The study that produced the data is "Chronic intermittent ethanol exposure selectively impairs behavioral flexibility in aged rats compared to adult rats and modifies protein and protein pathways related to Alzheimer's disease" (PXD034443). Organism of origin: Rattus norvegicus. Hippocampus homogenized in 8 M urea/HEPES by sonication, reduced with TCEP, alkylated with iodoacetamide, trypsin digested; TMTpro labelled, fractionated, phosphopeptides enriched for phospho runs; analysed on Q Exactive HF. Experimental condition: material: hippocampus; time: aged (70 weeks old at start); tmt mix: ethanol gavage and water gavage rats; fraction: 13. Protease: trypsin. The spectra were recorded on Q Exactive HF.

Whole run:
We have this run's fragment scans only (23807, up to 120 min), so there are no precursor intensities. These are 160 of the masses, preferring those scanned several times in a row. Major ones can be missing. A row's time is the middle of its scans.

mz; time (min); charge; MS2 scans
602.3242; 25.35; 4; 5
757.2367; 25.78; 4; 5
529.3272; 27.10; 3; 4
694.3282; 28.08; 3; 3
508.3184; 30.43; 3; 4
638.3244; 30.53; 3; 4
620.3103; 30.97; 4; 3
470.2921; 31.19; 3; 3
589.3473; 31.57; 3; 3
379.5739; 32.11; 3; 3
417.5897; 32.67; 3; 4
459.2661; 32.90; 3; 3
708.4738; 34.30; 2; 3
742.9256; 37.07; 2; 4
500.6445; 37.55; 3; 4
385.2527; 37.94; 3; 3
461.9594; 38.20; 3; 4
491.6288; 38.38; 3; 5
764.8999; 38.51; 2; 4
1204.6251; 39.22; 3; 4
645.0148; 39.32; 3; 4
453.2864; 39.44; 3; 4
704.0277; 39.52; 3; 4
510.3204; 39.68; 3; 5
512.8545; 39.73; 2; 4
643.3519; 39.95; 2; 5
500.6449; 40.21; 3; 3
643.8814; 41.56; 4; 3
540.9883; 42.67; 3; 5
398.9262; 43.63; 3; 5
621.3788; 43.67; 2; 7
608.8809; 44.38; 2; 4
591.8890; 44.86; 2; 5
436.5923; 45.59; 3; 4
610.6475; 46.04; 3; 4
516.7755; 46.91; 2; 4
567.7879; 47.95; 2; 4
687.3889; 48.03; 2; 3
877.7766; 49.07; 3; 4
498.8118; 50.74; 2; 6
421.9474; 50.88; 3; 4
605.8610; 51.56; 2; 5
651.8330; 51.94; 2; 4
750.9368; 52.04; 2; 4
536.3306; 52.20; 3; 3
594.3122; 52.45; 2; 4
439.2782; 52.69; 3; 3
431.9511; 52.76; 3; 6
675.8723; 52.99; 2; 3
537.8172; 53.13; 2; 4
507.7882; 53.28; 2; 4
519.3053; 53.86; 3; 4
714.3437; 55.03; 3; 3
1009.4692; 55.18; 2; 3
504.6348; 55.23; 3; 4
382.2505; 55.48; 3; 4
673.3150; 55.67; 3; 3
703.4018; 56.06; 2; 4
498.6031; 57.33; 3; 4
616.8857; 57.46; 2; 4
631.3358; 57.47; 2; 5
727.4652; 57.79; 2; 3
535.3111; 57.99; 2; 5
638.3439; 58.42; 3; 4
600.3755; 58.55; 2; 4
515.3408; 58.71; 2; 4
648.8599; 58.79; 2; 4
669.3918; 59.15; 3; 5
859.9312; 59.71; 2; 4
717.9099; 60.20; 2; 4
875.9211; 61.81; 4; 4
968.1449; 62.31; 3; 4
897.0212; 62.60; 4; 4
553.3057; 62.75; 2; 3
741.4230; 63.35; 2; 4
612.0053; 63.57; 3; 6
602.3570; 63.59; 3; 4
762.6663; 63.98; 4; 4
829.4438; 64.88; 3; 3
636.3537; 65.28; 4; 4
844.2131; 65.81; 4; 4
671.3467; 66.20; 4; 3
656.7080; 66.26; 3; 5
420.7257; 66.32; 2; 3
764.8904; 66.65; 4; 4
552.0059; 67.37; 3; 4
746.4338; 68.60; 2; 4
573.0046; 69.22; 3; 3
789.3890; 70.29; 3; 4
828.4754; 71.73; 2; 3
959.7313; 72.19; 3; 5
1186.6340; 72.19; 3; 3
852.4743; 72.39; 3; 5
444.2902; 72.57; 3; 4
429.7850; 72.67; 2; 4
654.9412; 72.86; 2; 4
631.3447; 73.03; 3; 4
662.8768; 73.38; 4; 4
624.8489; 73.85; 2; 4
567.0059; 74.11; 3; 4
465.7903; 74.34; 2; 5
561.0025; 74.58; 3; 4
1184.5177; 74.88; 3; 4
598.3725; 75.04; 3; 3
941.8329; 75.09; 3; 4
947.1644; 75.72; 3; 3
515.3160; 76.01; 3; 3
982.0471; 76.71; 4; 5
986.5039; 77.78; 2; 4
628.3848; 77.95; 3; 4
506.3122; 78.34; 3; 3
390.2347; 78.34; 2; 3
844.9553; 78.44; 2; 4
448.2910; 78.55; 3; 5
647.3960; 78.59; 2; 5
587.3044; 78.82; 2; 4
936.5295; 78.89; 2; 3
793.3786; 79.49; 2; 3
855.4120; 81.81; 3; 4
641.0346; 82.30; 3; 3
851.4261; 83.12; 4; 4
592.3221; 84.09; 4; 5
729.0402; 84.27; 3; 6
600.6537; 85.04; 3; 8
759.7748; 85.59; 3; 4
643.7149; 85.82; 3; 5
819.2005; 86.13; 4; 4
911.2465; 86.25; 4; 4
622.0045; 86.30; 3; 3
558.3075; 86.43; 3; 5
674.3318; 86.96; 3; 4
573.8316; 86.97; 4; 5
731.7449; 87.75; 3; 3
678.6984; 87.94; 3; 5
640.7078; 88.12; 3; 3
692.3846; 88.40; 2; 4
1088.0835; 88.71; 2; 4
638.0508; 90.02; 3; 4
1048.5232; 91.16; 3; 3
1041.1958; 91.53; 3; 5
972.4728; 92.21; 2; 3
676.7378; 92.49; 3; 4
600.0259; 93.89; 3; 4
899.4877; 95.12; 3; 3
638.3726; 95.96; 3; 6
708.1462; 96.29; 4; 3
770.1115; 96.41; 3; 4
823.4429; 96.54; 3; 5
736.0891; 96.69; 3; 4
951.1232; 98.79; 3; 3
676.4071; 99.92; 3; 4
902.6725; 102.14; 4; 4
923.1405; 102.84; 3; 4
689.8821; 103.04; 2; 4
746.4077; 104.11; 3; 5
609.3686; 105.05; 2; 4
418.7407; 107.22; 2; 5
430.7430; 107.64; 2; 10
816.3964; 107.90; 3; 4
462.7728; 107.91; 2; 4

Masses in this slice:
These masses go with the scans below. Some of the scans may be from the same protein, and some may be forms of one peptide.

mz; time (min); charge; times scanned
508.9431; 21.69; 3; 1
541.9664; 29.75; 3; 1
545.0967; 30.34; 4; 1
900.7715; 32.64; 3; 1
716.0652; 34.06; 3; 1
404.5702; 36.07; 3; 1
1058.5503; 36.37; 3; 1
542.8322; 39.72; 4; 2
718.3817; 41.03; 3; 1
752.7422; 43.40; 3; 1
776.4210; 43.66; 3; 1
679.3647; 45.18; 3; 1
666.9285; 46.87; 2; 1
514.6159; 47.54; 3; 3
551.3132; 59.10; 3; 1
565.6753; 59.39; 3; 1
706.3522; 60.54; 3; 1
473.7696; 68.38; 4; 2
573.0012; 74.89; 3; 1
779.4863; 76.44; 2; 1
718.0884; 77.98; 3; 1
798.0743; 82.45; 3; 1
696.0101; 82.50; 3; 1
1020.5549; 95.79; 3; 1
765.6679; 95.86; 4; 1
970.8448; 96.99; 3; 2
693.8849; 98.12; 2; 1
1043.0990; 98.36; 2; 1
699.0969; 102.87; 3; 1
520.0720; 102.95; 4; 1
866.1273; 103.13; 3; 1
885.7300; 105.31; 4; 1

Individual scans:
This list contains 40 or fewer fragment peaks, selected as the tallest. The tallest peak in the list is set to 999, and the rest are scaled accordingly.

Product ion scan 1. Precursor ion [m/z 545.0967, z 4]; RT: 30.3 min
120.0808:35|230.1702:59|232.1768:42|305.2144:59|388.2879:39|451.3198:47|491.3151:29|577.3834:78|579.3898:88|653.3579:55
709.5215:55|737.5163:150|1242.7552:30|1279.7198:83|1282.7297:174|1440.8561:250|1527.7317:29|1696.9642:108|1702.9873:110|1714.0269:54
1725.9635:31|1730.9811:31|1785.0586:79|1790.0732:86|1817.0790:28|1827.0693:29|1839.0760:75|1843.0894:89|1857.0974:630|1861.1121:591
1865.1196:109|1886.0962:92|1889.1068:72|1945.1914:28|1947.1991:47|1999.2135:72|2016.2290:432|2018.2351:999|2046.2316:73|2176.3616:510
Identified fragments: 305.2144 (whole tag) | 451.3198 (y1) | 709.5215 (a1) | 737.5163 (b1) | 1242.7552 (y5) | 1440.8561 (y7)
Candidate peptides:
- (+304.21)-K(+304.21)PTTEEK(+304.21)K(+304.21) (confidence 0.90)

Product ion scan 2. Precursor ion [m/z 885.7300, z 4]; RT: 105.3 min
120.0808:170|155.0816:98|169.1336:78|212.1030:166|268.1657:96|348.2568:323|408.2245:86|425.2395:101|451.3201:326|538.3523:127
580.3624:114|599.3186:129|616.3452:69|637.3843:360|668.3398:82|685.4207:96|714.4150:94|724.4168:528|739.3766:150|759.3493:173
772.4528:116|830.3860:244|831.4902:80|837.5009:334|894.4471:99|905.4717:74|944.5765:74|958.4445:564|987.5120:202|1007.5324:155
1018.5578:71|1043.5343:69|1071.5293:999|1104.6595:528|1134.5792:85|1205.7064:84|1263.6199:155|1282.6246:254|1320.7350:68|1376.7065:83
Identified fragments: 120.0808 (Imm-F) | 155.0816 (internal PG) | 212.1030 (internal PN) | 268.1657 (internal PGI) | 408.2245 (internal PNPV) | 425.2395 (internal PVLD) | 451.3201 (y1) | 580.3624 (y2) | 599.3186 (b2) | 637.3843 (y3) | 724.4168 (y4) | 759.3493 (b3) | 830.3860 (b4) | 837.5009 (y5) | 894.4471 (b5-CH4SO) | 958.4445 (b5) | 1007.5324 (b6-CH4SO) | 1043.5343 (a6) | 1071.5293 (b6) | 1104.6595 (y8) | 1205.7064 (y9) | 1282.6246 (b8) | 1320.7350 (y10)
Candidate peptides:
- (+304.21)-FM(+15.99)C(+57.02)AQLPNPVLDSISIIDTPGILSGEK(+304.21) (confidence 0.99)

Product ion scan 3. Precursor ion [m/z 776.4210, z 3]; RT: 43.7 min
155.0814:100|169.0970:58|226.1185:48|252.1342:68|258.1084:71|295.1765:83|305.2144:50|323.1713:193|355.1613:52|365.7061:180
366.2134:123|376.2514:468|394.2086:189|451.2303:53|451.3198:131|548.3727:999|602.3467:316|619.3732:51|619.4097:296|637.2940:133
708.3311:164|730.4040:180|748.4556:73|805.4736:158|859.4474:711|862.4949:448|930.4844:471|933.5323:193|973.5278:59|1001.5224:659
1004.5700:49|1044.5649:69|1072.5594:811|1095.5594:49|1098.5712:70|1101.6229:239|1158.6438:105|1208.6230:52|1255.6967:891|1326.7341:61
Identified fragments: 155.0814 (internal PG) | 169.0970 (internal AP) | 226.1185 (internal APG) | 252.1342 (internal PGP) | 258.1084 (internal EQ) | 305.2144 (whole tag) | 323.1713 (internal APGP) | 355.1613 (internal PEQ) | 366.2134 (y4-NH3++) | 376.2514 (b1) | 394.2086 (internal PGPAA) | 451.2303 (internal PGPAAG) | 451.3198 (y1) | 548.3727 (y2) | 602.3467 (b3) | 619.4097 (y3) | 730.4040 (b4) | 748.4556 (y4) | 805.4736 (y5) | 859.4474 (b5) | 862.4949 (y6) | 930.4844 (b6) | 933.5323 (y7) | 973.5278 (a7) | 1001.5224 (b7) | 1004.5700 (y8) | 1044.5649 (a8) | 1072.5594 (b8) | 1101.6229 (y9) | 1158.6438 (y10) | 1208.6230 (b10-H2O) | 1255.6967 (y11) | 1326.7341 (y12)
Candidate peptides:
- (+304.21)-APEQEAAAPGPAAGGEAPK(+304.21) (confidence 0.99)

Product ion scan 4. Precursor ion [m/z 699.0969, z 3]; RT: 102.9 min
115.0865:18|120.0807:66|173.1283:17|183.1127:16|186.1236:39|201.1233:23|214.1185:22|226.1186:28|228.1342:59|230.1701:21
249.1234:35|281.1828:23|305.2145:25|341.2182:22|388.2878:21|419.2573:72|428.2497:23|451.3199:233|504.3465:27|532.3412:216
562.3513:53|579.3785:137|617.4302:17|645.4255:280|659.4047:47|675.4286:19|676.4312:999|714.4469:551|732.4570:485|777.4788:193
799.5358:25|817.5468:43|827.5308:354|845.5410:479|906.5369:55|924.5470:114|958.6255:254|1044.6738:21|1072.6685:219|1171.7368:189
Identified fragments: 120.0807 (Imm-F) | 173.1283 (internal IS-CO) | 183.1127 (internal IS-H2O) | 186.1236 (internal NV-CO) | 201.1233 (internal IS) | 214.1185 (internal NV) | 226.1186 (internal PQ) | 228.1342 (internal LN) | 249.1234 (internal FT) | 305.2145 (whole tag) | 341.2182 (internal LLN) | 419.2573 (b1) | 428.2497 (internal SLLN) | 451.3199 (y1) | 504.3465 (a2) | 532.3412 (b2) | 562.3513 (y2-NH3) | 579.3785 (y2) | 617.4302 (a3) | 645.4255 (b3) | 659.4047 (y3-NH3) | 676.4312 (y3) | 714.4469 (b4-H2O) | 732.4570 (b4) | 777.4788 (y4) | 817.5468 (a5) | 827.5308 (b5-H2O) | 845.5410 (b5) | 906.5369 (y5-H2O) | 924.5470 (y5) | 958.6255 (b6) | 1044.6738 (a7) | 1072.6685 (b7) | 1171.7368 (b8)
Candidate peptides:
- (+304.21)-NIISLLNVFTPQK(+304.21) (confidence 0.99)

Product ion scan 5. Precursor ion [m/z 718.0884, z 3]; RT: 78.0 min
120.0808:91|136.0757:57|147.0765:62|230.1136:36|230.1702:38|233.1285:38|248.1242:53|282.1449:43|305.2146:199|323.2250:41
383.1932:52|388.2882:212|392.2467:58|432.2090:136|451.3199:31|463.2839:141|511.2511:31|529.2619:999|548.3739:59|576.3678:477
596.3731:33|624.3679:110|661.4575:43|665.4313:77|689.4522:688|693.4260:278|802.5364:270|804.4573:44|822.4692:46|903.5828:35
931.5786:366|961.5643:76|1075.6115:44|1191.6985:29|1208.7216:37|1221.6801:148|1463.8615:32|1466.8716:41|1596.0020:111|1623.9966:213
Identified fragments: 305.2146 (whole tag) | 392.2467 (b1) | 451.3199 (y1) | 463.2839 (b2) | 548.3739 (a3) | 576.3678 (b3) | 661.4575 (a4) | 689.4522 (b4) | 802.5364 (b5) | 903.5828 (a6) | 931.5786 (b6) | 1075.6115 (y6-H2O) | 1221.6801 (y7)
Candidate peptides:
- (+304.21)-SALIIEQRELEDK(+304.21) (confidence 0.80)

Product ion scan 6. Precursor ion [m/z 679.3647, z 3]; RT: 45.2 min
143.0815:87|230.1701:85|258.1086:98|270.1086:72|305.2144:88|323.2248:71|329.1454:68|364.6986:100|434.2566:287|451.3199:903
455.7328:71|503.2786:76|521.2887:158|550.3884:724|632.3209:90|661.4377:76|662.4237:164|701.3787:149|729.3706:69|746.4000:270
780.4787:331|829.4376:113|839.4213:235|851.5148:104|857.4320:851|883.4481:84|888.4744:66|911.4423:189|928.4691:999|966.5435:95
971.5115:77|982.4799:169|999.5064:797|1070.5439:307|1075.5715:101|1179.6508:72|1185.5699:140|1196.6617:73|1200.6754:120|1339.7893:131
Identified fragments: 143.0815 (internal AA) | 258.1086 (internal AAD) | 305.2144 (whole tag) | 329.1454 (internal AAAD) | 434.2566 (b1) | 451.3199 (y1) | 503.2786 (b2-H2O) | 521.2887 (b2) | 550.3884 (y2) | 632.3209 (b3) | 701.3787 (a4) | 729.3706 (b4) | 780.4787 (y4) | 829.4376 (a5) | 839.4213 (b5-H2O) | 851.5148 (y5) | 857.4320 (b5) | 911.4423 (b6-NH3) | 928.4691 (b6) | 966.5435 (y6) | 971.5115 (a7) | 982.4799 (b7-NH3) | 999.5064 (b7) | 1070.5439 (b8) | 1179.6508 (y9) | 1185.5699 (b9)
Candidate peptides:
- (+304.21)-ESE(-18.01)PQAAADATEVK(+304.21) (confidence 0.85)

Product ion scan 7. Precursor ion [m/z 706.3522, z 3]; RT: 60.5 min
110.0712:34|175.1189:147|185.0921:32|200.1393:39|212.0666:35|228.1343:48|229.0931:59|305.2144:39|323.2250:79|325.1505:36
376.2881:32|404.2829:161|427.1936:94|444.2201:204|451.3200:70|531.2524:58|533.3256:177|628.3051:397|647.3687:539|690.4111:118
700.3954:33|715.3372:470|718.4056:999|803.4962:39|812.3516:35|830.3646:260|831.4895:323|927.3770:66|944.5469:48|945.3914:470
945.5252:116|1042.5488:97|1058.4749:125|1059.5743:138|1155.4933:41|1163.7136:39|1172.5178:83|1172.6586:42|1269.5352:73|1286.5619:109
Identified fragments: 175.1189 (y1) | 185.0921 (internal SP) | 200.1393 (internal LN-CO) | 228.1343 (internal LN) | 229.0931 (internal NN) | 305.2144 (whole tag) | 376.2881 (a1) | 404.2829 (b1) | 427.1936 (y4-NH3) | 444.2201 (y4) | 531.2524 (y5) | 533.3256 (b2) | 628.3051 (y6) | 647.3687 (b3) | 690.4111 (a4) | 700.3954 (b4-H2O) | 715.3372 (y7) | 718.4056 (b4) | 803.4962 (a5) | 812.3516 (y8-H2O) | 830.3646 (y8) | 831.4895 (b5) | 927.3770 (y9-H2O) | 945.3914 (y9) | 945.5252 (b6) | 1042.5488 (b7-NH3) | 1058.4749 (y10) | 1059.5743 (b7) | 1155.4933 (y11-NH3) | 1172.5178 (y11) | 1172.6586 (b8) | 1269.5352 (y12-NH3) | 1286.5619 (y12)
Candidate peptides:
- (+304.21)-VENALNNLDDSPSPGDR (confidence 0.99)

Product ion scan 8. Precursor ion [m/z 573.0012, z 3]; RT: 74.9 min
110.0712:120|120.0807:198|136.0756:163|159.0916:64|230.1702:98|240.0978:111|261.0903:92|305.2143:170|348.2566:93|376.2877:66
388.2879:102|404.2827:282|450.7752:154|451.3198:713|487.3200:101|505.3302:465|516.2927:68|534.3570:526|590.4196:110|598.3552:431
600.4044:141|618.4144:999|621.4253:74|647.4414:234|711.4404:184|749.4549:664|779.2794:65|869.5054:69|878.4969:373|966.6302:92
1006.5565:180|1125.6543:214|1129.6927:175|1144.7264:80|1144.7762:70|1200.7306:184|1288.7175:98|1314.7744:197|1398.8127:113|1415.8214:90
Identified fragments: 261.0903 (internal ME) | 305.2143 (whole tag) | 376.2877 (a1) | 404.2827 (b1) | 451.3198 (y1) | 487.3200 (b2-H2O) | 505.3302 (b2) | 534.3570 (y2-CH4SO) | 590.4196 (a3) | 598.3552 (y2) | 600.4044 (b3-H2O) | 618.4144 (b3) | 647.4414 (y3-CH4SO) | 711.4404 (y3) | 749.4549 (b4) | 878.4969 (b5) | 1006.5565 (b6)
Candidate peptides:
- (+304.21)-VTLMEQLM(+15.99)K(+304.21) (confidence 0.99)

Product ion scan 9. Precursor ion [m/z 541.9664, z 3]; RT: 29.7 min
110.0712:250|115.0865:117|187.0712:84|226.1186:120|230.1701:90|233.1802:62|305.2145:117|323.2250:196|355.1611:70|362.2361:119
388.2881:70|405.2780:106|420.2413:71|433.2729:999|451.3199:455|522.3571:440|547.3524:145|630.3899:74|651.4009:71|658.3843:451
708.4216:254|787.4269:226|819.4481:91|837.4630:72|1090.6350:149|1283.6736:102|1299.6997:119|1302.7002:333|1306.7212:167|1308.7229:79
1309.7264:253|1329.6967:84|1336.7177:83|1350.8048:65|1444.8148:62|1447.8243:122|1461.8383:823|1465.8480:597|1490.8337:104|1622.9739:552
Identified fragments: 305.2145 (whole tag) | 355.1611 (internal PQE) | 362.2361 (b1) | 405.2780 (a2) | 433.2729 (b2) | 451.3199 (y1) | 522.3571 (y2) | 630.3899 (a4) | 651.4009 (y3) | 658.3843 (b4) | 708.4216 (y4) | 787.4269 (b5) | 819.4481 (y5-H2O) | 837.4630 (y5)
Candidate peptides:
- (+304.21)-GAPQEEGEAK(+304.21) (confidence 0.99)

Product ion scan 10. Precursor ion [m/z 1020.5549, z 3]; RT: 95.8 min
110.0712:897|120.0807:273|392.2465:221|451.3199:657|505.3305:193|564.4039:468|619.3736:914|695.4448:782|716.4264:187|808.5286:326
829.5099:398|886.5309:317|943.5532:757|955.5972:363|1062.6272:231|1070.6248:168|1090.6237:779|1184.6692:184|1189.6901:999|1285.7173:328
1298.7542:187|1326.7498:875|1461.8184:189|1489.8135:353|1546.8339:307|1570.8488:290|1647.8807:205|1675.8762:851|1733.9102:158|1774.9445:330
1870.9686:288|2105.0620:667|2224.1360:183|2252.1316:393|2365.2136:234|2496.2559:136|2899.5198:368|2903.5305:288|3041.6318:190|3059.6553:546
Identified fragments: 110.0712 (Imm-H) | 120.0807 (Imm-F) | 392.2465 (b1) | 451.3199 (y1) | 505.3305 (b2) | 564.4039 (y2) | 619.3736 (b3) | 695.4448 (y3) | 716.4264 (b4) | 808.5286 (y4) | 829.5099 (b5) | 886.5309 (b6) | 943.5532 (b7) | 955.5972 (y5) | 1062.6272 (a8) | 1070.6248 (y6) | 1090.6237 (b8) | 1184.6692 (y7) | 1189.6901 (b9) | 1285.7173 (y8) | 1298.7542 (a10) | 1326.7498 (b10) | 1461.8184 (a11) | 1489.8135 (b11) | 1546.8339 (b12) | 1570.8488 (y11) | 1647.8807 (a13) | 1675.8762 (b13) | 1733.9102 (y12) | 1774.9445 (b14) | 1870.9686 (y13) | 2105.0620 (b17) | 2224.1360 (a18) | 2252.1316 (b18) | 2365.2136 (b19) | 2496.2559 (b20) | 3059.6553 (p)
Candidate peptides:
- (+304.21)-SINPLGGFVHYGEVTNDFIMLK(+304.21) (confidence 0.99)

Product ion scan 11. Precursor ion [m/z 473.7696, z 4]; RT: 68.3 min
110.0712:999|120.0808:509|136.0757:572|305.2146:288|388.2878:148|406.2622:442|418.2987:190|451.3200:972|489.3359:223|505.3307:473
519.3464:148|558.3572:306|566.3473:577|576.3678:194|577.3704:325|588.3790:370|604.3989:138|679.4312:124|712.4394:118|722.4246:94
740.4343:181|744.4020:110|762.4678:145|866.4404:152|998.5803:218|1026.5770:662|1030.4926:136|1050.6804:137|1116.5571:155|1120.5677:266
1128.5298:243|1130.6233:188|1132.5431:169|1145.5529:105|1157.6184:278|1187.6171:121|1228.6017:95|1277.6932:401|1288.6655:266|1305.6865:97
Identified fragments: 110.0712 (Imm-H) | 120.0808 (Imm-F) | 305.2146 (whole tag) | 406.2622 (b1) | 451.3200 (y1) | 505.3307 (b2) | 588.3790 (y2) | 604.3989 (b3) | 762.4678 (b5) | 998.5803 (a7) | 1026.5770 (b7) | 1157.6184 (b8) | 1187.6171 (y7) | 1288.6655 (y8)
Candidate peptides:
- (+304.21)-TVVTGIEMFHK(+304.21) with a sodium ion in place of a proton (+21.982 Da); the site is not settled (confidence 0.90)

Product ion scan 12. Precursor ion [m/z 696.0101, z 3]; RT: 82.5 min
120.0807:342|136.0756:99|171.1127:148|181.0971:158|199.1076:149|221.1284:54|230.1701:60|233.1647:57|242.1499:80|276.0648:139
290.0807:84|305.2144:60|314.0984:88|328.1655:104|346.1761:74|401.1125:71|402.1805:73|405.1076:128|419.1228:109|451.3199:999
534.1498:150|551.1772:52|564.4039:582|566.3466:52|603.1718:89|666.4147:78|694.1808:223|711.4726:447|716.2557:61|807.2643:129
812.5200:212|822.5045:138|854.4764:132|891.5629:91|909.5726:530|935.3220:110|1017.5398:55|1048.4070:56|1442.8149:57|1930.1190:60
Identified fragments: 120.0807 (Imm-F) | 171.1127 (internal PT-CO) | 181.0971 (internal PT-H2O) | 199.1076 (internal PT) | 242.1499 (internal IQ) | 276.0648 (b2) | 290.0807 (internal C(+57.02)E) | 305.2144 (whole tag) | 328.1655 (internal PTF-H2O) | 346.1761 (internal PTF) | 401.1125 (internal C(+57.02)EE-H2O) | 402.1805 (internal C(+57.02)IQ) | 405.1076 (b3) | 419.1228 (internal C(+57.02)EE) | 451.3199 (y1) | 534.1498 (b4) | 564.4039 (y2) | 694.1808 (b5) | 711.4726 (y3) | 807.2643 (b6) | 812.5200 (y4) | 891.5629 (y5-H2O) | 909.5726 (y5) | 935.3220 (b7) | 1048.4070 (b8)
Candidate peptides:
- DC(+57.02)EEC(+57.02)IQLEPTFIK(+304.21) (confidence 0.99)

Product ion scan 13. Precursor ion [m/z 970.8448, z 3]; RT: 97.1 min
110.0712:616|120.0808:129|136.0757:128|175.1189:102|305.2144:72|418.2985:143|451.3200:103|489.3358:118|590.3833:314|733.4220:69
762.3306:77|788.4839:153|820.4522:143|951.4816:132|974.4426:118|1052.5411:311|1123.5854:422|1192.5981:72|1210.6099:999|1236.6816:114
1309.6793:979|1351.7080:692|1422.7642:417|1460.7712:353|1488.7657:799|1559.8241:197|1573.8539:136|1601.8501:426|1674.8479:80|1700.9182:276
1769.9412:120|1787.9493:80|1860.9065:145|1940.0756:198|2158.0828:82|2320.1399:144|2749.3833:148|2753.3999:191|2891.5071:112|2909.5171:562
Identified fragments: 110.0712 (Imm-H) | 136.0757 (Imm-Y) | 175.1189 (y1) | 305.2144 (whole tag) | 418.2985 (b1) | 489.3358 (b2) | 590.3833 (b3) | 733.4220 (y7) | 788.4839 (b5) | 820.4522 (y8) | 1052.5411 (y10) | 1123.5854 (b8) | 1192.5981 (y12-H2O) | 1210.6099 (y12) | 1236.6816 (b9) | 1309.6793 (y13) | 1351.7080 (b10) | 1422.7642 (y14) | 1460.7712 (a11) | 1488.7657 (b11) | 1559.8241 (y15) | 1573.8539 (a12) | 1601.8501 (b12) | 1674.8479 (y16) | 1700.9182 (b13) | 1769.9412 (b14-H2O) | 1787.9493 (b14)
Candidate peptides:
- (+304.21)-LATPTYGDLN(+0.98)HLVSATMSGVTTSLR (confidence 0.99)

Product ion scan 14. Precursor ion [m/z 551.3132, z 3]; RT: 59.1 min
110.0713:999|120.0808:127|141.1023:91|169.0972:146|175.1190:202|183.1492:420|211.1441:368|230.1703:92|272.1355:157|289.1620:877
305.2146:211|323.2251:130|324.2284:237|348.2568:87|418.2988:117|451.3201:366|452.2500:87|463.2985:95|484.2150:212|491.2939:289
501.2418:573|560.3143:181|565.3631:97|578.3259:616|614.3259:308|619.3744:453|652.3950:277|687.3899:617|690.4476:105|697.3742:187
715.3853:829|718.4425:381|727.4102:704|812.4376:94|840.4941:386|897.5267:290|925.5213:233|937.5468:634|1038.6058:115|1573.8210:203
Identified fragments: 110.0713 (Imm-H) | 175.1190 (y1) | 183.1492 (internal PL-CO) | 211.1441 (internal PL) | 272.1355 (y2-NH3) | 289.1620 (y2) | 305.2146 (whole tag) | 324.2284 (internal PLL) | 463.2985 (a1) | 484.2150 (y4-NH3) | 491.2939 (b1) | 501.2418 (y4) | 560.3143 (b2-H2O) | 578.3259 (b2) | 614.3259 (y5) | 687.3899 (a3) | 697.3742 (b3-H2O) | 715.3853 (b3) | 727.4102 (y6) | 812.4376 (b4) | 840.4941 (y7) | 897.5267 (a5) | 925.5213 (b5) | 937.5468 (y8) | 1038.6058 (b6)
Candidate peptides:
- (+304.21)-WSHPLLIPDNR (confidence 0.99)

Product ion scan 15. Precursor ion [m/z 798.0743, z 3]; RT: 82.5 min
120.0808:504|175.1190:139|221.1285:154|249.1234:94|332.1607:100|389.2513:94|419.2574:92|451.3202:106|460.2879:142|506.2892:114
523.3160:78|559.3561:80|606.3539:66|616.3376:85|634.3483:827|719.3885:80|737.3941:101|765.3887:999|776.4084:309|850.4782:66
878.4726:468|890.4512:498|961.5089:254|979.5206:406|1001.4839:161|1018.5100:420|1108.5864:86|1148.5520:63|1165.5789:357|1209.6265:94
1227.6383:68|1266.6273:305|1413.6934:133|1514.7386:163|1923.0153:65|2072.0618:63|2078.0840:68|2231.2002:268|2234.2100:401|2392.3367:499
Identified fragments: 120.0808 (Imm-F) | 175.1190 (y1) | 221.1285 (internal TF-CO) | 249.1234 (internal TF) | 389.2513 (y3) | 419.2574 (b1) | 460.2879 (y4) | 506.2892 (b2) | 559.3561 (y5) | 606.3539 (a3) | 616.3376 (b3-H2O) | 634.3483 (b3) | 719.3885 (y6) | 737.3941 (a4) | 765.3887 (b4) | 776.4084 (y7) | 850.4782 (a5) | 878.4726 (b5) | 890.4512 (y8) | 961.5089 (b6-H2O) | 979.5206 (b6) | 1001.4839 (y9-NH3) | 1018.5100 (y9) | 1108.5864 (b7-H2O) | 1148.5520 (y10-NH3) | 1165.5789 (y10) | 1209.6265 (b8-H2O) | 1227.6383 (b8) | 1266.6273 (y11) | 1413.6934 (y12) | 1514.7386 (y13)
Candidate peptides:
- (+304.21)-NSQMITFTFQNGC(+57.02)VATLR (confidence 0.99)

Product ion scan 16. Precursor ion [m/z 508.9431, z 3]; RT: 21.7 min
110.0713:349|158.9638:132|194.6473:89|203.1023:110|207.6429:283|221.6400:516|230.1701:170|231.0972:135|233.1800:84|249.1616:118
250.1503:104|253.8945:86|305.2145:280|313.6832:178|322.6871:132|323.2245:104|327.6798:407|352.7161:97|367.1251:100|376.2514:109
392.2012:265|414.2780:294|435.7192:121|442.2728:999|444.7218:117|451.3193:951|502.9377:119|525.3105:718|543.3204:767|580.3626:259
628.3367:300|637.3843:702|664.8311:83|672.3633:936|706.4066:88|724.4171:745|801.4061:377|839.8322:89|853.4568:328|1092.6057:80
Identified fragments: 110.0713 (Imm-H) | 203.1023 (internal TE-CO) | 221.6400 (b1++) | 231.0972 (internal TE) | 305.2145 (whole tag) | 327.6798 (b3-H2O++) | 392.2012 (b4-H2O++) | 414.2780 (a1) | 435.7192 (b5-H2O++) | 442.2728 (b1) | 444.7218 (b5++) | 451.3193 (y1) | 502.9377 (p-H2O+++) | 525.3105 (b2-H2O) | 543.3204 (b2) | 580.3626 (y2) | 637.3843 (y3) | 672.3633 (b3) | 706.4066 (y4-H2O) | 724.4171 (y4) | 801.4061 (b4) | 853.4568 (y5)
Candidate peptides:
- (+304.21)-HTEESGEK(+304.21) (confidence 0.99)

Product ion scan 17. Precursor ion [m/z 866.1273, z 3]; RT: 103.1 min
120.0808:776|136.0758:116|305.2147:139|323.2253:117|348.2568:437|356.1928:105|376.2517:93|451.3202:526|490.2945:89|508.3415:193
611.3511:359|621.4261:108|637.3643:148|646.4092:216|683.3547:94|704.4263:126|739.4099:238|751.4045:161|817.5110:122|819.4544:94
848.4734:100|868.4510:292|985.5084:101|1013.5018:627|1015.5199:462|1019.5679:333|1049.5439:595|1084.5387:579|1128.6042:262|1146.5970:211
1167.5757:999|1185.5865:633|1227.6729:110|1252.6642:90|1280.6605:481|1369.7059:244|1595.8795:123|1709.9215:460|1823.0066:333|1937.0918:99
Identified fragments: 120.0808 (Imm-F) | 305.2147 (whole tag) | 348.2568 (a1) | 376.2517 (b1) | 451.3202 (y1) | 490.2945 (b3) | 611.3511 (y2) | 637.3643 (b4) | 739.4099 (y3) | 751.4045 (b5) | 868.4510 (y4) | 985.5084 (a7) | 1013.5018 (b7) | 1015.5199 (y5) | 1084.5387 (b8) | 1128.6042 (y6) | 1167.5757 (b9-H2O) | 1185.5865 (b9) | 1227.6729 (y7) | 1280.6605 (b10-H2O) | 1369.7059 (b11)
Candidate peptides:
- (+304.21)-AGGFNDFATLAVIFEQC(+57.02)K(+304.21) (confidence 0.99)

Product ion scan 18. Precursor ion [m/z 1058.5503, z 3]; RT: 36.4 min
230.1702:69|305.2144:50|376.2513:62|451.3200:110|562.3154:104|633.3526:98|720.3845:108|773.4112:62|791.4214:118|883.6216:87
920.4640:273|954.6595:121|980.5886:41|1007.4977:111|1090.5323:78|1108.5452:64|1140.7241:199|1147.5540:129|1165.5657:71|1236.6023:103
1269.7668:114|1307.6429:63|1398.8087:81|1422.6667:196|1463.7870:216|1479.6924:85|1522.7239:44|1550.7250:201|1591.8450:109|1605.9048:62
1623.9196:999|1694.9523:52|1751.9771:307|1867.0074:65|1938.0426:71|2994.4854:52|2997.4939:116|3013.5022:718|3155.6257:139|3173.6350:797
Identified fragments: 305.2144 (whole tag) | 376.2513 (b1) | 451.3200 (y1) | 562.3154 (b3) | 633.3526 (b4) | 720.3845 (b5) | 773.4112 (b6-H2O) | 791.4214 (b6) | 883.6216 (y2) | 920.4640 (b7) | 954.6595 (y3) | 1007.4977 (b8) | 1090.5323 (b9-H2O) | 1108.5452 (b9) | 1140.7241 (y5) | 1147.5540 (b10-H2O) | 1165.5657 (b10) | 1236.6023 (b11) | 1269.7668 (y6) | 1307.6429 (b12) | 1398.8087 (y7) | 1422.6667 (b13) | 1479.6924 (b14) | 1522.7239 (a15) | 1550.7250 (b15) | 1605.9048 (y9-H2O) | 1623.9196 (y9) | 1694.9523 (y10) | 1751.9771 (y11) | 1867.0074 (y12) | 1938.0426 (y13) | 3173.6350 (p)
Candidate peptides:
- (+304.21)-AGEASAESTGAADGAPQEEGEAK(+304.21)K(+304.21) (confidence 0.99)

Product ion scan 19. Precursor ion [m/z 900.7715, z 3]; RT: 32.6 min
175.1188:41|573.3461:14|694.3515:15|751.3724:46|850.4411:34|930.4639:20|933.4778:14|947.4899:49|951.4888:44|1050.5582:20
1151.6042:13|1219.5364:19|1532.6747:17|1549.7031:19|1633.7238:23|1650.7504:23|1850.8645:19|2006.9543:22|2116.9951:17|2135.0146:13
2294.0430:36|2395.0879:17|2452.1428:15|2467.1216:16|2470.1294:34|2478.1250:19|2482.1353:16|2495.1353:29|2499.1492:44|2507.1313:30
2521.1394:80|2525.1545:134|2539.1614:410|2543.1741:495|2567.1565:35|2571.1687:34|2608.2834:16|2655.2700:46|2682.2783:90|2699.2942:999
Identified fragments: 175.1188 (y1) | 573.3461 (y4) | 694.3515 (b3) | 751.3724 (b4) | 850.4411 (b5) | 930.4639 (y8-NH3) | 933.4778 (b6-H2O) | 947.4899 (y8) | 951.4888 (b6) | 1050.5582 (b7) | 1151.6042 (b8) | 1219.5364 (y10-NH3) | 1532.6747 (y13-NH3) | 1549.7031 (y13) | 1633.7238 (y14-NH3) | 1650.7504 (y14) | 1850.8645 (y16) | 2006.9543 (y18) | 2116.9951 (y19-H2O) | 2135.0146 (y19)
Candidate peptides:
- (+304.21)-TC(+57.02)QGVTVTGQQC(+57.02)EGTSEEIRR (confidence 0.99)

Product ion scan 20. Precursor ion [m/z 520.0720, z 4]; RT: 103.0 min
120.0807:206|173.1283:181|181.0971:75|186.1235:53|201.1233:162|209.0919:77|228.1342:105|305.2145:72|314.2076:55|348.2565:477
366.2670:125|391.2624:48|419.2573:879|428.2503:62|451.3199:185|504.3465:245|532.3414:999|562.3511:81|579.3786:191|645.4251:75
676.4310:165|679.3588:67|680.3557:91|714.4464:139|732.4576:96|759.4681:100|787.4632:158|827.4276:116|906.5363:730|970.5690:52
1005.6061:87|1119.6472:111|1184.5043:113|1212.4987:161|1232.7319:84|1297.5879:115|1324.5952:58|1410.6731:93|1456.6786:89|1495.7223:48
Compared with scan 4, the neutral mass is about 18.01 Da lighter. Shared peaks include that scan's b1, b2, b3, b4, y1, y2 and y3. Moved by the same mass: scan 4's y4 to 759.4681, y5 to 906.5363.
Identified fragments: 120.0807 (Imm-F) | 173.1283 (internal IS-CO) | 181.0971 (internal T(-18.01)P) | 201.1233 (internal IS) | 228.1342 (internal LN) | 305.2145 (whole tag) | 314.2076 (internal IIS) | 391.2624 (a1) | 419.2573 (b1) | 428.2503 (internal SLLN) | 451.3199 (y1) | 504.3465 (a2) | 532.3414 (b2) | 562.3511 (y2-NH3) | 579.3786 (y2) | 645.4251 (b3) | 676.4310 (y3) | 714.4464 (b4-H2O) | 732.4576 (b4) | 759.4681 (y4) | 906.5363 (y5) | 1005.6061 (y6) | 1119.6472 (y7) | 1232.7319 (y8)
Candidate peptides:
- (+304.21)-NIISLLNVFT(-18.01)PQK(+304.21) (confidence 0.90)

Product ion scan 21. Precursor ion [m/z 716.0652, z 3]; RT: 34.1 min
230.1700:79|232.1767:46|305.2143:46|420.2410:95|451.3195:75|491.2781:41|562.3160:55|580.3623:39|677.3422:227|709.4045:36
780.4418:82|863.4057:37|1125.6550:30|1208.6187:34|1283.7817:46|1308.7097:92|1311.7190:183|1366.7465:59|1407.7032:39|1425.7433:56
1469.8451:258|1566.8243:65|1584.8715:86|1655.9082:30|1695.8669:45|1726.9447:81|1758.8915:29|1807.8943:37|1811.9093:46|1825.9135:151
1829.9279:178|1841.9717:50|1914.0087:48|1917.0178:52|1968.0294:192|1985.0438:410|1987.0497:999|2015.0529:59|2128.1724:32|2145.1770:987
Identified fragments: 305.2143 (whole tag) | 420.2410 (b1) | 451.3195 (y1) | 491.2781 (b2) | 562.3160 (b3) | 580.3623 (y2) | 677.3422 (b4) | 709.4045 (y3) | 780.4418 (y4) | 863.4057 (b6) | 1283.7817 (y6) | 1366.7465 (b8) | 1469.8451 (y8) | 1566.8243 (b10) | 1584.8715 (y9) | 1655.9082 (y10) | 1695.8669 (b11) | 1726.9447 (y11)
Candidate peptides:
- (+304.21)-DAADGEAK(+304.21)AEEK(+304.21) (confidence 0.99)

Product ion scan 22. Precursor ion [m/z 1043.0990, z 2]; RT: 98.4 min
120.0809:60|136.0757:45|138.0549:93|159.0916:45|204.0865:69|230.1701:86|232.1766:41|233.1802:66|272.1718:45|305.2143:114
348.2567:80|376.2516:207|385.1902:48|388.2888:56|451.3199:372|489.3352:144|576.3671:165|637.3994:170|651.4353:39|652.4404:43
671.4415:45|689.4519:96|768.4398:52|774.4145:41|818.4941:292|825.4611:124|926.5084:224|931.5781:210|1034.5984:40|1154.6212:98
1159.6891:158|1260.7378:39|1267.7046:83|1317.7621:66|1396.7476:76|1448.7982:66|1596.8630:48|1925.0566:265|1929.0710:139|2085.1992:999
Identified fragments: 159.0916 (Imm-W) | 305.2143 (whole tag) | 348.2567 (a1) | 376.2516 (b1) | 451.3199 (y1) | 489.3352 (b2) | 576.3671 (b3) | 637.3994 (y2) | 671.4415 (b4-H2O) | 689.4519 (b4) | 768.4398 (y3) | 818.4941 (b5) | 825.4611 (y4) | 926.5084 (y5) | 931.5781 (b6) | 1154.6212 (y7) | 1159.6891 (b8) | 1260.7378 (b9) | 1267.7046 (y8) | 1317.7621 (b10) | 1396.7476 (y9) | 1448.7982 (b11) | 1596.8630 (y11) | 2085.1992 (p)
Candidate peptides:
- (+304.21)-ALSIELLDTGMWK(+304.21) (confidence 0.99)

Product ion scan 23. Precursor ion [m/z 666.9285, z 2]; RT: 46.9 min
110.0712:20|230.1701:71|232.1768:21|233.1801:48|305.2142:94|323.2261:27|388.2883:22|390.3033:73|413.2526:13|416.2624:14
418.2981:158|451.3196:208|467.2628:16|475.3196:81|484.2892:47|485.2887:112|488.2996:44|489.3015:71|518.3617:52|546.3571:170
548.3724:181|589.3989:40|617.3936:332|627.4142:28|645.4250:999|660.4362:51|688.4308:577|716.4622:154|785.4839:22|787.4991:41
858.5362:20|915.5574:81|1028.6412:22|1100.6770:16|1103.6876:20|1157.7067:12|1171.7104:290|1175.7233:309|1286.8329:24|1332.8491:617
Identified fragments: 305.2142 (whole tag) | 390.3033 (a1) | 418.2981 (b1) | 451.3196 (y1) | 475.3196 (b2) | 518.3617 (a3) | 546.3571 (b3) | 548.3724 (y2) | 589.3989 (a4) | 617.3936 (b4) | 627.4142 (y3-H2O) | 645.4250 (y3) | 660.4362 (a5) | 688.4308 (b5) | 716.4622 (y4) | 785.4839 (b6) | 787.4991 (y5) | 858.5362 (y6) | 915.5574 (y7) | 1332.8491 (p)
Candidate peptides:
- (+304.21)-LGAAAPPK(+304.21) (confidence 0.99)

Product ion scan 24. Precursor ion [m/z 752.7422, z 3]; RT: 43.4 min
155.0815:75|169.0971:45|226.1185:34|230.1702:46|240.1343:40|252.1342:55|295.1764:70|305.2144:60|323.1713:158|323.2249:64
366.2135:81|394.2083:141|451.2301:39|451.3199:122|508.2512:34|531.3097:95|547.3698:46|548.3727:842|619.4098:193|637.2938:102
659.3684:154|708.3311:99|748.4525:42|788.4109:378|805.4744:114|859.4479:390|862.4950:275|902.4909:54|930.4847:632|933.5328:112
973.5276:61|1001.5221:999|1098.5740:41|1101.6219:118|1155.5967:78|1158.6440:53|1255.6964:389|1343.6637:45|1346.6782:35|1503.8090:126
Relative to scan 3, this peptide measures about 71.04 Da lighter. The peaks in common include scan 3's y3, y4, y5, y6, y7, y9, y10 and y11. Shifted by that mass: scan 3's b3 to 531.3097 (b2 here), b4 to 659.3684 (b3 here), b5 to 788.4109 (b4 here), b6 to 859.4479 (b5 here), b7 to 930.4847 (b6 here).
Identified fragments: 155.0815 (internal PG) | 169.0971 (internal AP) | 226.1185 (internal APG) | 240.1343 (internal AAP) | 252.1342 (internal PGP) | 305.2144 (whole tag) | 323.1713 (internal APGP) | 366.2135 (y4-NH3++) | 394.2083 (internal PGPAA) | 451.2301 (internal PGPAAG) | 451.3199 (y1) | 531.3097 (b2) | 548.3727 (y2) | 619.4098 (y3) | 659.3684 (b3) | 748.4525 (y4) | 788.4109 (b4) | 805.4744 (y5) | 859.4479 (b5) | 862.4950 (y6) | 902.4909 (a6) | 930.4847 (b6) | 933.5328 (y7) | 973.5276 (a7) | 1001.5221 (b7) | 1098.5740 (b8) | 1101.6219 (y9) | 1155.5967 (b9) | 1158.6440 (y10) | 1255.6964 (y11)
Candidate peptides:
- (+304.21)-PEQEAAAPGPAAGGEAPK(+304.21) (confidence 0.99)

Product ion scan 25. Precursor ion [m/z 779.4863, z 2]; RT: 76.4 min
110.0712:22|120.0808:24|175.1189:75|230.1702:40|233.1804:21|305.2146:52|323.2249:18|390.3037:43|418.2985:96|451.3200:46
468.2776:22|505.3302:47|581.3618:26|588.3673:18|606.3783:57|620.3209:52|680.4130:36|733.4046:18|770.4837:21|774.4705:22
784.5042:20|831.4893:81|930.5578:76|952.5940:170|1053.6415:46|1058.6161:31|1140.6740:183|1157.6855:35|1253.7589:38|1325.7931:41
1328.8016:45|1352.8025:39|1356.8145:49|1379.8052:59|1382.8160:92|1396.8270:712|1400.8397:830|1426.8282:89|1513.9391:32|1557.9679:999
Identified fragments: 175.1189 (y1) | 305.2146 (whole tag) | 390.3037 (a1) | 418.2985 (b1) | 505.3302 (b2) | 588.3673 (b3-H2O) | 606.3783 (b3) | 770.4837 (p-H2O++) | 774.4705 (b5) | 784.5042 (y7) | 831.4893 (b6) | 930.5578 (b7) | 952.5940 (y9) | 1053.6415 (y10) | 1058.6161 (b8) | 1140.6740 (y11) | 1157.6855 (b9) | 1557.9679 (p)
Candidate peptides:
- (+304.21)-LSTPAGVQVILR (confidence 0.99)

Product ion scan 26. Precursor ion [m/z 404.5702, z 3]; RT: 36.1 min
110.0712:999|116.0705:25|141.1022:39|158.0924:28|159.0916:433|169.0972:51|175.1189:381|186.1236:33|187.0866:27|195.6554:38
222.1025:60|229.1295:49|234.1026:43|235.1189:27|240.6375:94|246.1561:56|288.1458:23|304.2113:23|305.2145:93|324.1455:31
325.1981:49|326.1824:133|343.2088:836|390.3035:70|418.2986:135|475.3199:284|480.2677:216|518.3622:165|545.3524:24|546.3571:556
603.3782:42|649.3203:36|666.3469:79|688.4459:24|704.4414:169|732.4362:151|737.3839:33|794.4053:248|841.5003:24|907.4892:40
Identified fragments: 110.0712 (Imm-H) | 141.1022 (internal PA-CO) | 158.0924 (y1-NH3) | 159.0916 (Imm-W) | 169.0972 (internal PA) | 175.1189 (y1) | 229.1295 (y2-NH3) | 235.1189 (internal HP) | 240.6375 (y4++) | 246.1561 (y2) | 305.2145 (whole tag) | 324.1455 (internal WH) | 325.1981 (y3-H2O) | 326.1824 (y3-NH3) | 343.2088 (y3) | 390.3035 (a1) | 418.2986 (b1) | 475.3199 (b2) | 480.2677 (y4) | 518.3622 (a3) | 546.3571 (b3) | 649.3203 (y5-NH3) | 666.3469 (y5) | 704.4414 (a4) | 732.4362 (b4) | 737.3839 (y6) | 794.4053 (y7)
Candidate peptides:
- (+304.21)-IGAWHPAR (confidence 0.99)

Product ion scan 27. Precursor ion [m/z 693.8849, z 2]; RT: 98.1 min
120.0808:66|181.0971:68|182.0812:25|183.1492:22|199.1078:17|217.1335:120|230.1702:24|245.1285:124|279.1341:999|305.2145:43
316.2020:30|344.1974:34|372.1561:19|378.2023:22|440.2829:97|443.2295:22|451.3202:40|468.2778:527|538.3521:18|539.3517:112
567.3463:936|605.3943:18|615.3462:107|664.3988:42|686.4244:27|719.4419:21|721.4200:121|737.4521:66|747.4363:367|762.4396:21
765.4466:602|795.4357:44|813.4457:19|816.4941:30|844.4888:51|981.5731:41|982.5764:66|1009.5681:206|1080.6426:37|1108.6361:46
Identified fragments: 120.0808 (Imm-F) | 181.0971 (internal PT-H2O) | 182.0812 (y1) | 199.1078 (internal PT) | 217.1335 (internal PF-CO) | 245.1285 (internal PF) | 279.1341 (y2) | 305.2145 (whole tag) | 344.1974 (internal PFV) | 378.2023 (y3) | 440.2829 (a1) | 443.2295 (internal PTPF) | 468.2778 (b1) | 539.3517 (a2) | 567.3463 (b2) | 664.3988 (b3) | 737.4521 (a4) | 747.4363 (b4-H2O) | 765.4466 (b4) | 844.4888 (b5-H2O) | 981.5731 (a6) | 1009.5681 (b6) | 1080.6426 (a7) | 1108.6361 (b7)
Candidate peptides:
- (+304.21)-YVPTPFVPY (confidence 0.99)

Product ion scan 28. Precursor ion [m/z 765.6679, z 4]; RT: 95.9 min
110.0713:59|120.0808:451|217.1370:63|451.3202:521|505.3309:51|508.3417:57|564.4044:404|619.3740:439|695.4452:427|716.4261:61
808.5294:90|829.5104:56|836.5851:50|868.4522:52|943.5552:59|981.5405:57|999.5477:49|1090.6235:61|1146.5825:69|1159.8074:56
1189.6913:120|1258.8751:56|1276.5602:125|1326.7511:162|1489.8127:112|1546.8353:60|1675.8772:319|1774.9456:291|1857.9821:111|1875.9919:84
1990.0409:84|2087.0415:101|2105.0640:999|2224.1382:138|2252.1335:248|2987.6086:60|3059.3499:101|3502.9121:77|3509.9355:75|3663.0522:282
Same neutral mass as scan 10, at another charge and at about the same time. Shared peaks include that scan's b13, b14, b17, b18, y1, y2, y3 and y4.
Identified fragments: 110.0713 (Imm-H) | 120.0808 (Imm-F) | 451.3202 (y1) | 505.3309 (b2) | 564.4044 (y2) | 619.3740 (b3) | 695.4452 (y3) | 716.4261 (b4) | 808.5294 (y4) | 829.5104 (b5) | 943.5552 (b7) | 1090.6235 (b8) | 1189.6913 (b9) | 1326.7511 (b10) | 1489.8127 (b11) | 1546.8353 (b12) | 1675.8772 (b13) | 1774.9456 (b14) | 1857.9821 (b15-H2O) | 1875.9919 (b15) | 1990.0409 (b16) | 2087.0415 (b17-H2O) | 2105.0640 (b17) | 2224.1382 (a18) | 2252.1335 (b18)
Candidate peptides:
- (+304.21)-SINPLGGFVHYGEVTNDFIMLK(+304.21) (confidence 0.99)

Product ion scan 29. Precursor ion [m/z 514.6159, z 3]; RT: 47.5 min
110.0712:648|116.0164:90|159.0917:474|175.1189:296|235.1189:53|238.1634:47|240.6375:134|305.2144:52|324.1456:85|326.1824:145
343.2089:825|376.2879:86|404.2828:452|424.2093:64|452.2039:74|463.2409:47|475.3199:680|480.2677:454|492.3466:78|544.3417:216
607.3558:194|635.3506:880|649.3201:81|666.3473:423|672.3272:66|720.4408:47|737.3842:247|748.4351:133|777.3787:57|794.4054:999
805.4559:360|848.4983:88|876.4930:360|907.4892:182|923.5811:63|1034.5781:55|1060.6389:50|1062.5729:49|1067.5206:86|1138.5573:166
Relative to scan 26, this peptide measures about 330.14 Da heavier. Recurring here: that scan's y1, y3, y4, y4++, y5, y6 and y7. Moved by the same mass: scan 26's b1 to 748.4351 (b4 here), b2 to 805.4559 (b5 here), b3 to 876.4930 (b6 here), b4 to 1062.5729 (b7 here).
Identified fragments: 110.0712 (Imm-H) | 159.0917 (Imm-W) | 175.1189 (y1) | 235.1189 (internal HP) | 240.6375 (y4++) | 305.2144 (whole tag) | 324.1456 (internal WH) | 326.1824 (y3-NH3) | 343.2089 (y3) | 376.2879 (a1) | 404.2828 (b1) | 452.2039 (internal GAWH) | 463.2409 (y4-NH3) | 475.3199 (b2) | 480.2677 (y4) | 607.3558 (a3) | 635.3506 (b3) | 649.3201 (y5-NH3) | 666.3473 (y5) | 720.4408 (a4) | 737.3842 (y6) | 748.4351 (b4) | 777.3787 (y7-NH3) | 794.4054 (y7) | 805.4559 (b5) | 848.4983 (a6) | 876.4930 (b6) | 907.4892 (y8) | 1034.5781 (a7) | 1062.5729 (b7) | 1067.5206 (y9) | 1138.5573 (y10)
Candidate peptides:
- (+304.21)-VAC(+57.02)IGAWHPAR (confidence 0.99)

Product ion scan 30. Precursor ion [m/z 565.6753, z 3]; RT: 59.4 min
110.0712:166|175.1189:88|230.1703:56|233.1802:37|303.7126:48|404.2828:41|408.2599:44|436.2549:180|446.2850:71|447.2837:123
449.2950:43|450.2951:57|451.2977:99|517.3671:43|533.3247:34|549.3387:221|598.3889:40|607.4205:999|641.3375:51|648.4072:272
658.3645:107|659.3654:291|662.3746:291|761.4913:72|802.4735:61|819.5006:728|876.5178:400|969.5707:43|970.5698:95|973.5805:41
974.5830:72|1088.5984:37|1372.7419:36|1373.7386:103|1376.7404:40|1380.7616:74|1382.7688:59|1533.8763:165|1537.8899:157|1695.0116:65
Identified fragments: 175.1189 (y1) | 408.2599 (a1) | 436.2549 (b1) | 549.3387 (b2) | 607.4205 (y2) | 648.4072 (b3) | 761.4913 (b4) | 802.4735 (y4-NH3) | 819.5006 (y4) | 876.5178 (b5) | 1088.5984 (b7) | 1695.0116 (p)
Candidate peptides:
- (+304.21)-MLVIDPDK(+304.21)R (confidence 0.99)

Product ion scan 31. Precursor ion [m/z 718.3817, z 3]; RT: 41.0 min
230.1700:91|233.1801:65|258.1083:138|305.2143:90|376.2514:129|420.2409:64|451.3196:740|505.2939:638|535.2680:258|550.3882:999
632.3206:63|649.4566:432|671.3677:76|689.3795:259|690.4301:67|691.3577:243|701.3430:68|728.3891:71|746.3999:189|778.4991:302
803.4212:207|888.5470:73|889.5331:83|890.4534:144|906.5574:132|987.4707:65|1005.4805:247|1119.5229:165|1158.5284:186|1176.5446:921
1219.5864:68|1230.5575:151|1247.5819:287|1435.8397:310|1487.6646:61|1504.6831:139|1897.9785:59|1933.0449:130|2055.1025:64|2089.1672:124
Identified fragments: 258.1083 (internal QE) | 305.2143 (whole tag) | 376.2514 (b1) | 451.3196 (y1) | 505.2939 (b2) | 550.3882 (y2) | 649.4566 (y3) | 671.3677 (b4-H2O) | 689.3795 (b4) | 728.3891 (b5-H2O) | 746.3999 (b5) | 778.4991 (y4) | 803.4212 (b6) | 888.5470 (y5-H2O) | 889.5331 (y5-NH3) | 890.4534 (b7) | 906.5574 (y5) | 987.4707 (b8-H2O) | 1005.4805 (b8) | 1119.5229 (b9) | 1158.5284 (b10-H2O) | 1176.5446 (b10) | 1219.5864 (a11) | 1230.5575 (b11-NH3) | 1247.5819 (b11) | 1487.6646 (b13-NH3) | 1504.6831 (b13)
Candidate peptides:
- (+304.21)-AEPSGGSDNGAQEVVK(+304.21) (confidence 0.99)

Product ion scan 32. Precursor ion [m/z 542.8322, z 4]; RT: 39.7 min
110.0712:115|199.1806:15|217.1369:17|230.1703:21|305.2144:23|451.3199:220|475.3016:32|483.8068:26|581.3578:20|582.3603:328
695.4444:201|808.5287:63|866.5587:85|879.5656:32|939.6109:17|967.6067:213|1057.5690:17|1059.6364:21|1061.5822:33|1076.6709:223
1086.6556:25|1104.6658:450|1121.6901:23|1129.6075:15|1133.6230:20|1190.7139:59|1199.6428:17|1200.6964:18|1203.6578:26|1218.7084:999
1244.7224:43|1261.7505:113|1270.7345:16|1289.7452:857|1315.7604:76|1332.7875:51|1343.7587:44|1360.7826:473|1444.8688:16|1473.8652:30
Identified fragments: 110.0712 (Imm-H) | 305.2144 (whole tag) | 451.3199 (y1) | 475.3016 (b3-H2O++) | 582.3603 (y2) | 695.4444 (y3) | 808.5287 (y4) | 866.5587 (b2) | 879.5656 (y5) | 939.6109 (a3) | 967.6067 (b3) | 1076.6709 (a4) | 1086.6556 (b4-H2O) | 1104.6658 (b4) | 1190.7139 (a5) | 1200.6964 (b5-H2O) | 1218.7084 (b5) | 1261.7505 (a6) | 1289.7452 (b6) | 1332.7875 (a7) | 1343.7587 (b7-NH3) | 1360.7826 (b7) | 1473.8652 (b8)
Candidate peptides:
- (+304.21)-K(+304.21)ETHNAAIIMK(+304.21) (confidence 0.99)

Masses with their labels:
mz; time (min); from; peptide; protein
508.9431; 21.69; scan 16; (+304.21)-HTEESGEK(+304.21); Chgb
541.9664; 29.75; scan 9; (+304.21)-GAPQEEGEAK(+304.21); Basp1
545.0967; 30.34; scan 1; (+304.21)-K(+304.21)PTTEEK(+304.21)K(+304.21); Rpl4
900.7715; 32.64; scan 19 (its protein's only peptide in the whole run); (+304.21)-TC(+57.02)QGVTVTGQQC(+57.02)EGTSEEIRR; Adgrb3 (rests on one peptide)
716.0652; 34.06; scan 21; (+304.21)-DAADGEAK(+304.21)AEEK(+304.21); Basp1
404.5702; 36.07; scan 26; (+304.21)-IGAWHPAR; Rpl3
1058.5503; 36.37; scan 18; (+304.21)-AGEASAESTGAADGAPQEEGEAK(+304.21)K(+304.21); Basp1
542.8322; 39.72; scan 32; (+304.21)-K(+304.21)ETHNAAIIMK(+304.21); Gmfb
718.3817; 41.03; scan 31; (+304.21)-AEPSGGSDNGAQEVVK(+304.21); Arfgef2
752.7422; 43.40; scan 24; (+304.21)-PEQEAAAPGPAAGGEAPK(+304.21); Basp1
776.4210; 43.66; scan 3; (+304.21)-APEQEAAAPGPAAGGEAPK(+304.21); Basp1
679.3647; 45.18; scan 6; (+304.21)-ESE(-18.01)PQAAADATEVK(+304.21); Basp1
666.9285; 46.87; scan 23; (+304.21)-LGAAAPPK(+304.21); Arfgef2
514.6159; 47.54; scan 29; (+304.21)-VAC(+57.02)IGAWHPAR; Rpl3
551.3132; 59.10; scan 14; (+304.21)-WSHPLLIPDNR; Ehd1 (or a close relative)
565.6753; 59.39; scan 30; (+304.21)-MLVIDPDK(+304.21)R; Mapk9
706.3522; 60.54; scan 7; (+304.21)-VENALNNLDDSPSPGDR; Shroom2
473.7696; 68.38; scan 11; (+304.21)-TVVTGIEMFHK(+304.21) + a sodium ion in place of a proton (+21.982 Da) (site open); Tufm
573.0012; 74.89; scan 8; (+304.21)-VTLMEQLM(+15.99)K(+304.21); Pgm2l1
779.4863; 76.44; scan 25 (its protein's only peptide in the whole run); (+304.21)-LSTPAGVQVILR; Mrpl34 (rests on one peptide)
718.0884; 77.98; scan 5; (+304.21)-SALIIEQRELEDK(+304.21) (uncertain); Shroom2, if the peptide is right
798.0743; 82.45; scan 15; (+304.21)-NSQMITFTFQNGC(+57.02)VATLR; Pgm2l1
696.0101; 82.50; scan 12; DC(+57.02)EEC(+57.02)IQLEPTFIK(+304.21); Stip1
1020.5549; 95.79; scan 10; (+304.21)-SINPLGGFVHYGEVTNDFIMLK(+304.21); Rpl3
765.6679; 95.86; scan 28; (+304.21)-SINPLGGFVHYGEVTNDFIMLK(+304.21); Rpl3
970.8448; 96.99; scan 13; (+304.21)-LATPTYGDLN(+0.98)HLVSATMSGVTTSLR; Tubb3
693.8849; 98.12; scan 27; (+304.21)-YVPTPFVPY; Pgm2l1
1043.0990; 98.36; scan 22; (+304.21)-ALSIELLDTGMWK(+304.21); Nwd2
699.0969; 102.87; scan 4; (+304.21)-NIISLLNVFTPQK(+304.21); Mapk9 (or a close relative)
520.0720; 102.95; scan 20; (+304.21)-NIISLLNVFT(-18.01)PQK(+304.21); Mapk9 (or a close relative)
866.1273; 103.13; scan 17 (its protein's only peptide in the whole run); (+304.21)-AGGFNDFATLAVIFEQC(+57.02)K(+304.21); Dhx40 (rests on one peptide)
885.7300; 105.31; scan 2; (+304.21)-FM(+15.99)C(+57.02)AQLPNPVLDSISIIDTPGILSGEK(+304.21); Ehd1

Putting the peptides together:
- Scans 2 and 14: 2 peptides of EH domain-containing protein 1 (Ehd1, Q641Z6). These scans cover residues 136-162 and 258-268 of its 534 residues. 1 of the peptides could also come from a close relative.
- Scans 3, 6, 9, 18, 21 and 24: 6 peptides of Brain acid soluble protein 1 (Basp1, Q05175). These scans cover residues 39-52, 61-72 and 104-146 of its 220 residues.
- Scans 4, 20 and 30: 2 peptides of Mitogen-activated protein kinase 9 (Mapk9, P49186). These scans cover residues 84-96 and 301-309 of its 423 residues. 1 of the peptides could also come from a close relative.
- Scans 8, 15 and 27: 3 peptides of RCG40012, isoform CRA_a (Pgm2l1, A6I6M0). These scans cover residues 151-159, 468-476 and 550-567 of its 621 residues.
- Scans 10, 26, 28 and 29: 3 peptides of Large ribosomal subunit protein uL3 (Rpl3, P21531). These scans cover residues 251-261 and 313-334 of its 403 residues.
- Scans 23 and 31: 2 peptides of Brefeldin A-inhibited guanine nucleotide-exchange protein 2 (Arfgef2, Q7TSU1). These scans cover residues 52-59 and 282-297 of its 1791 residues.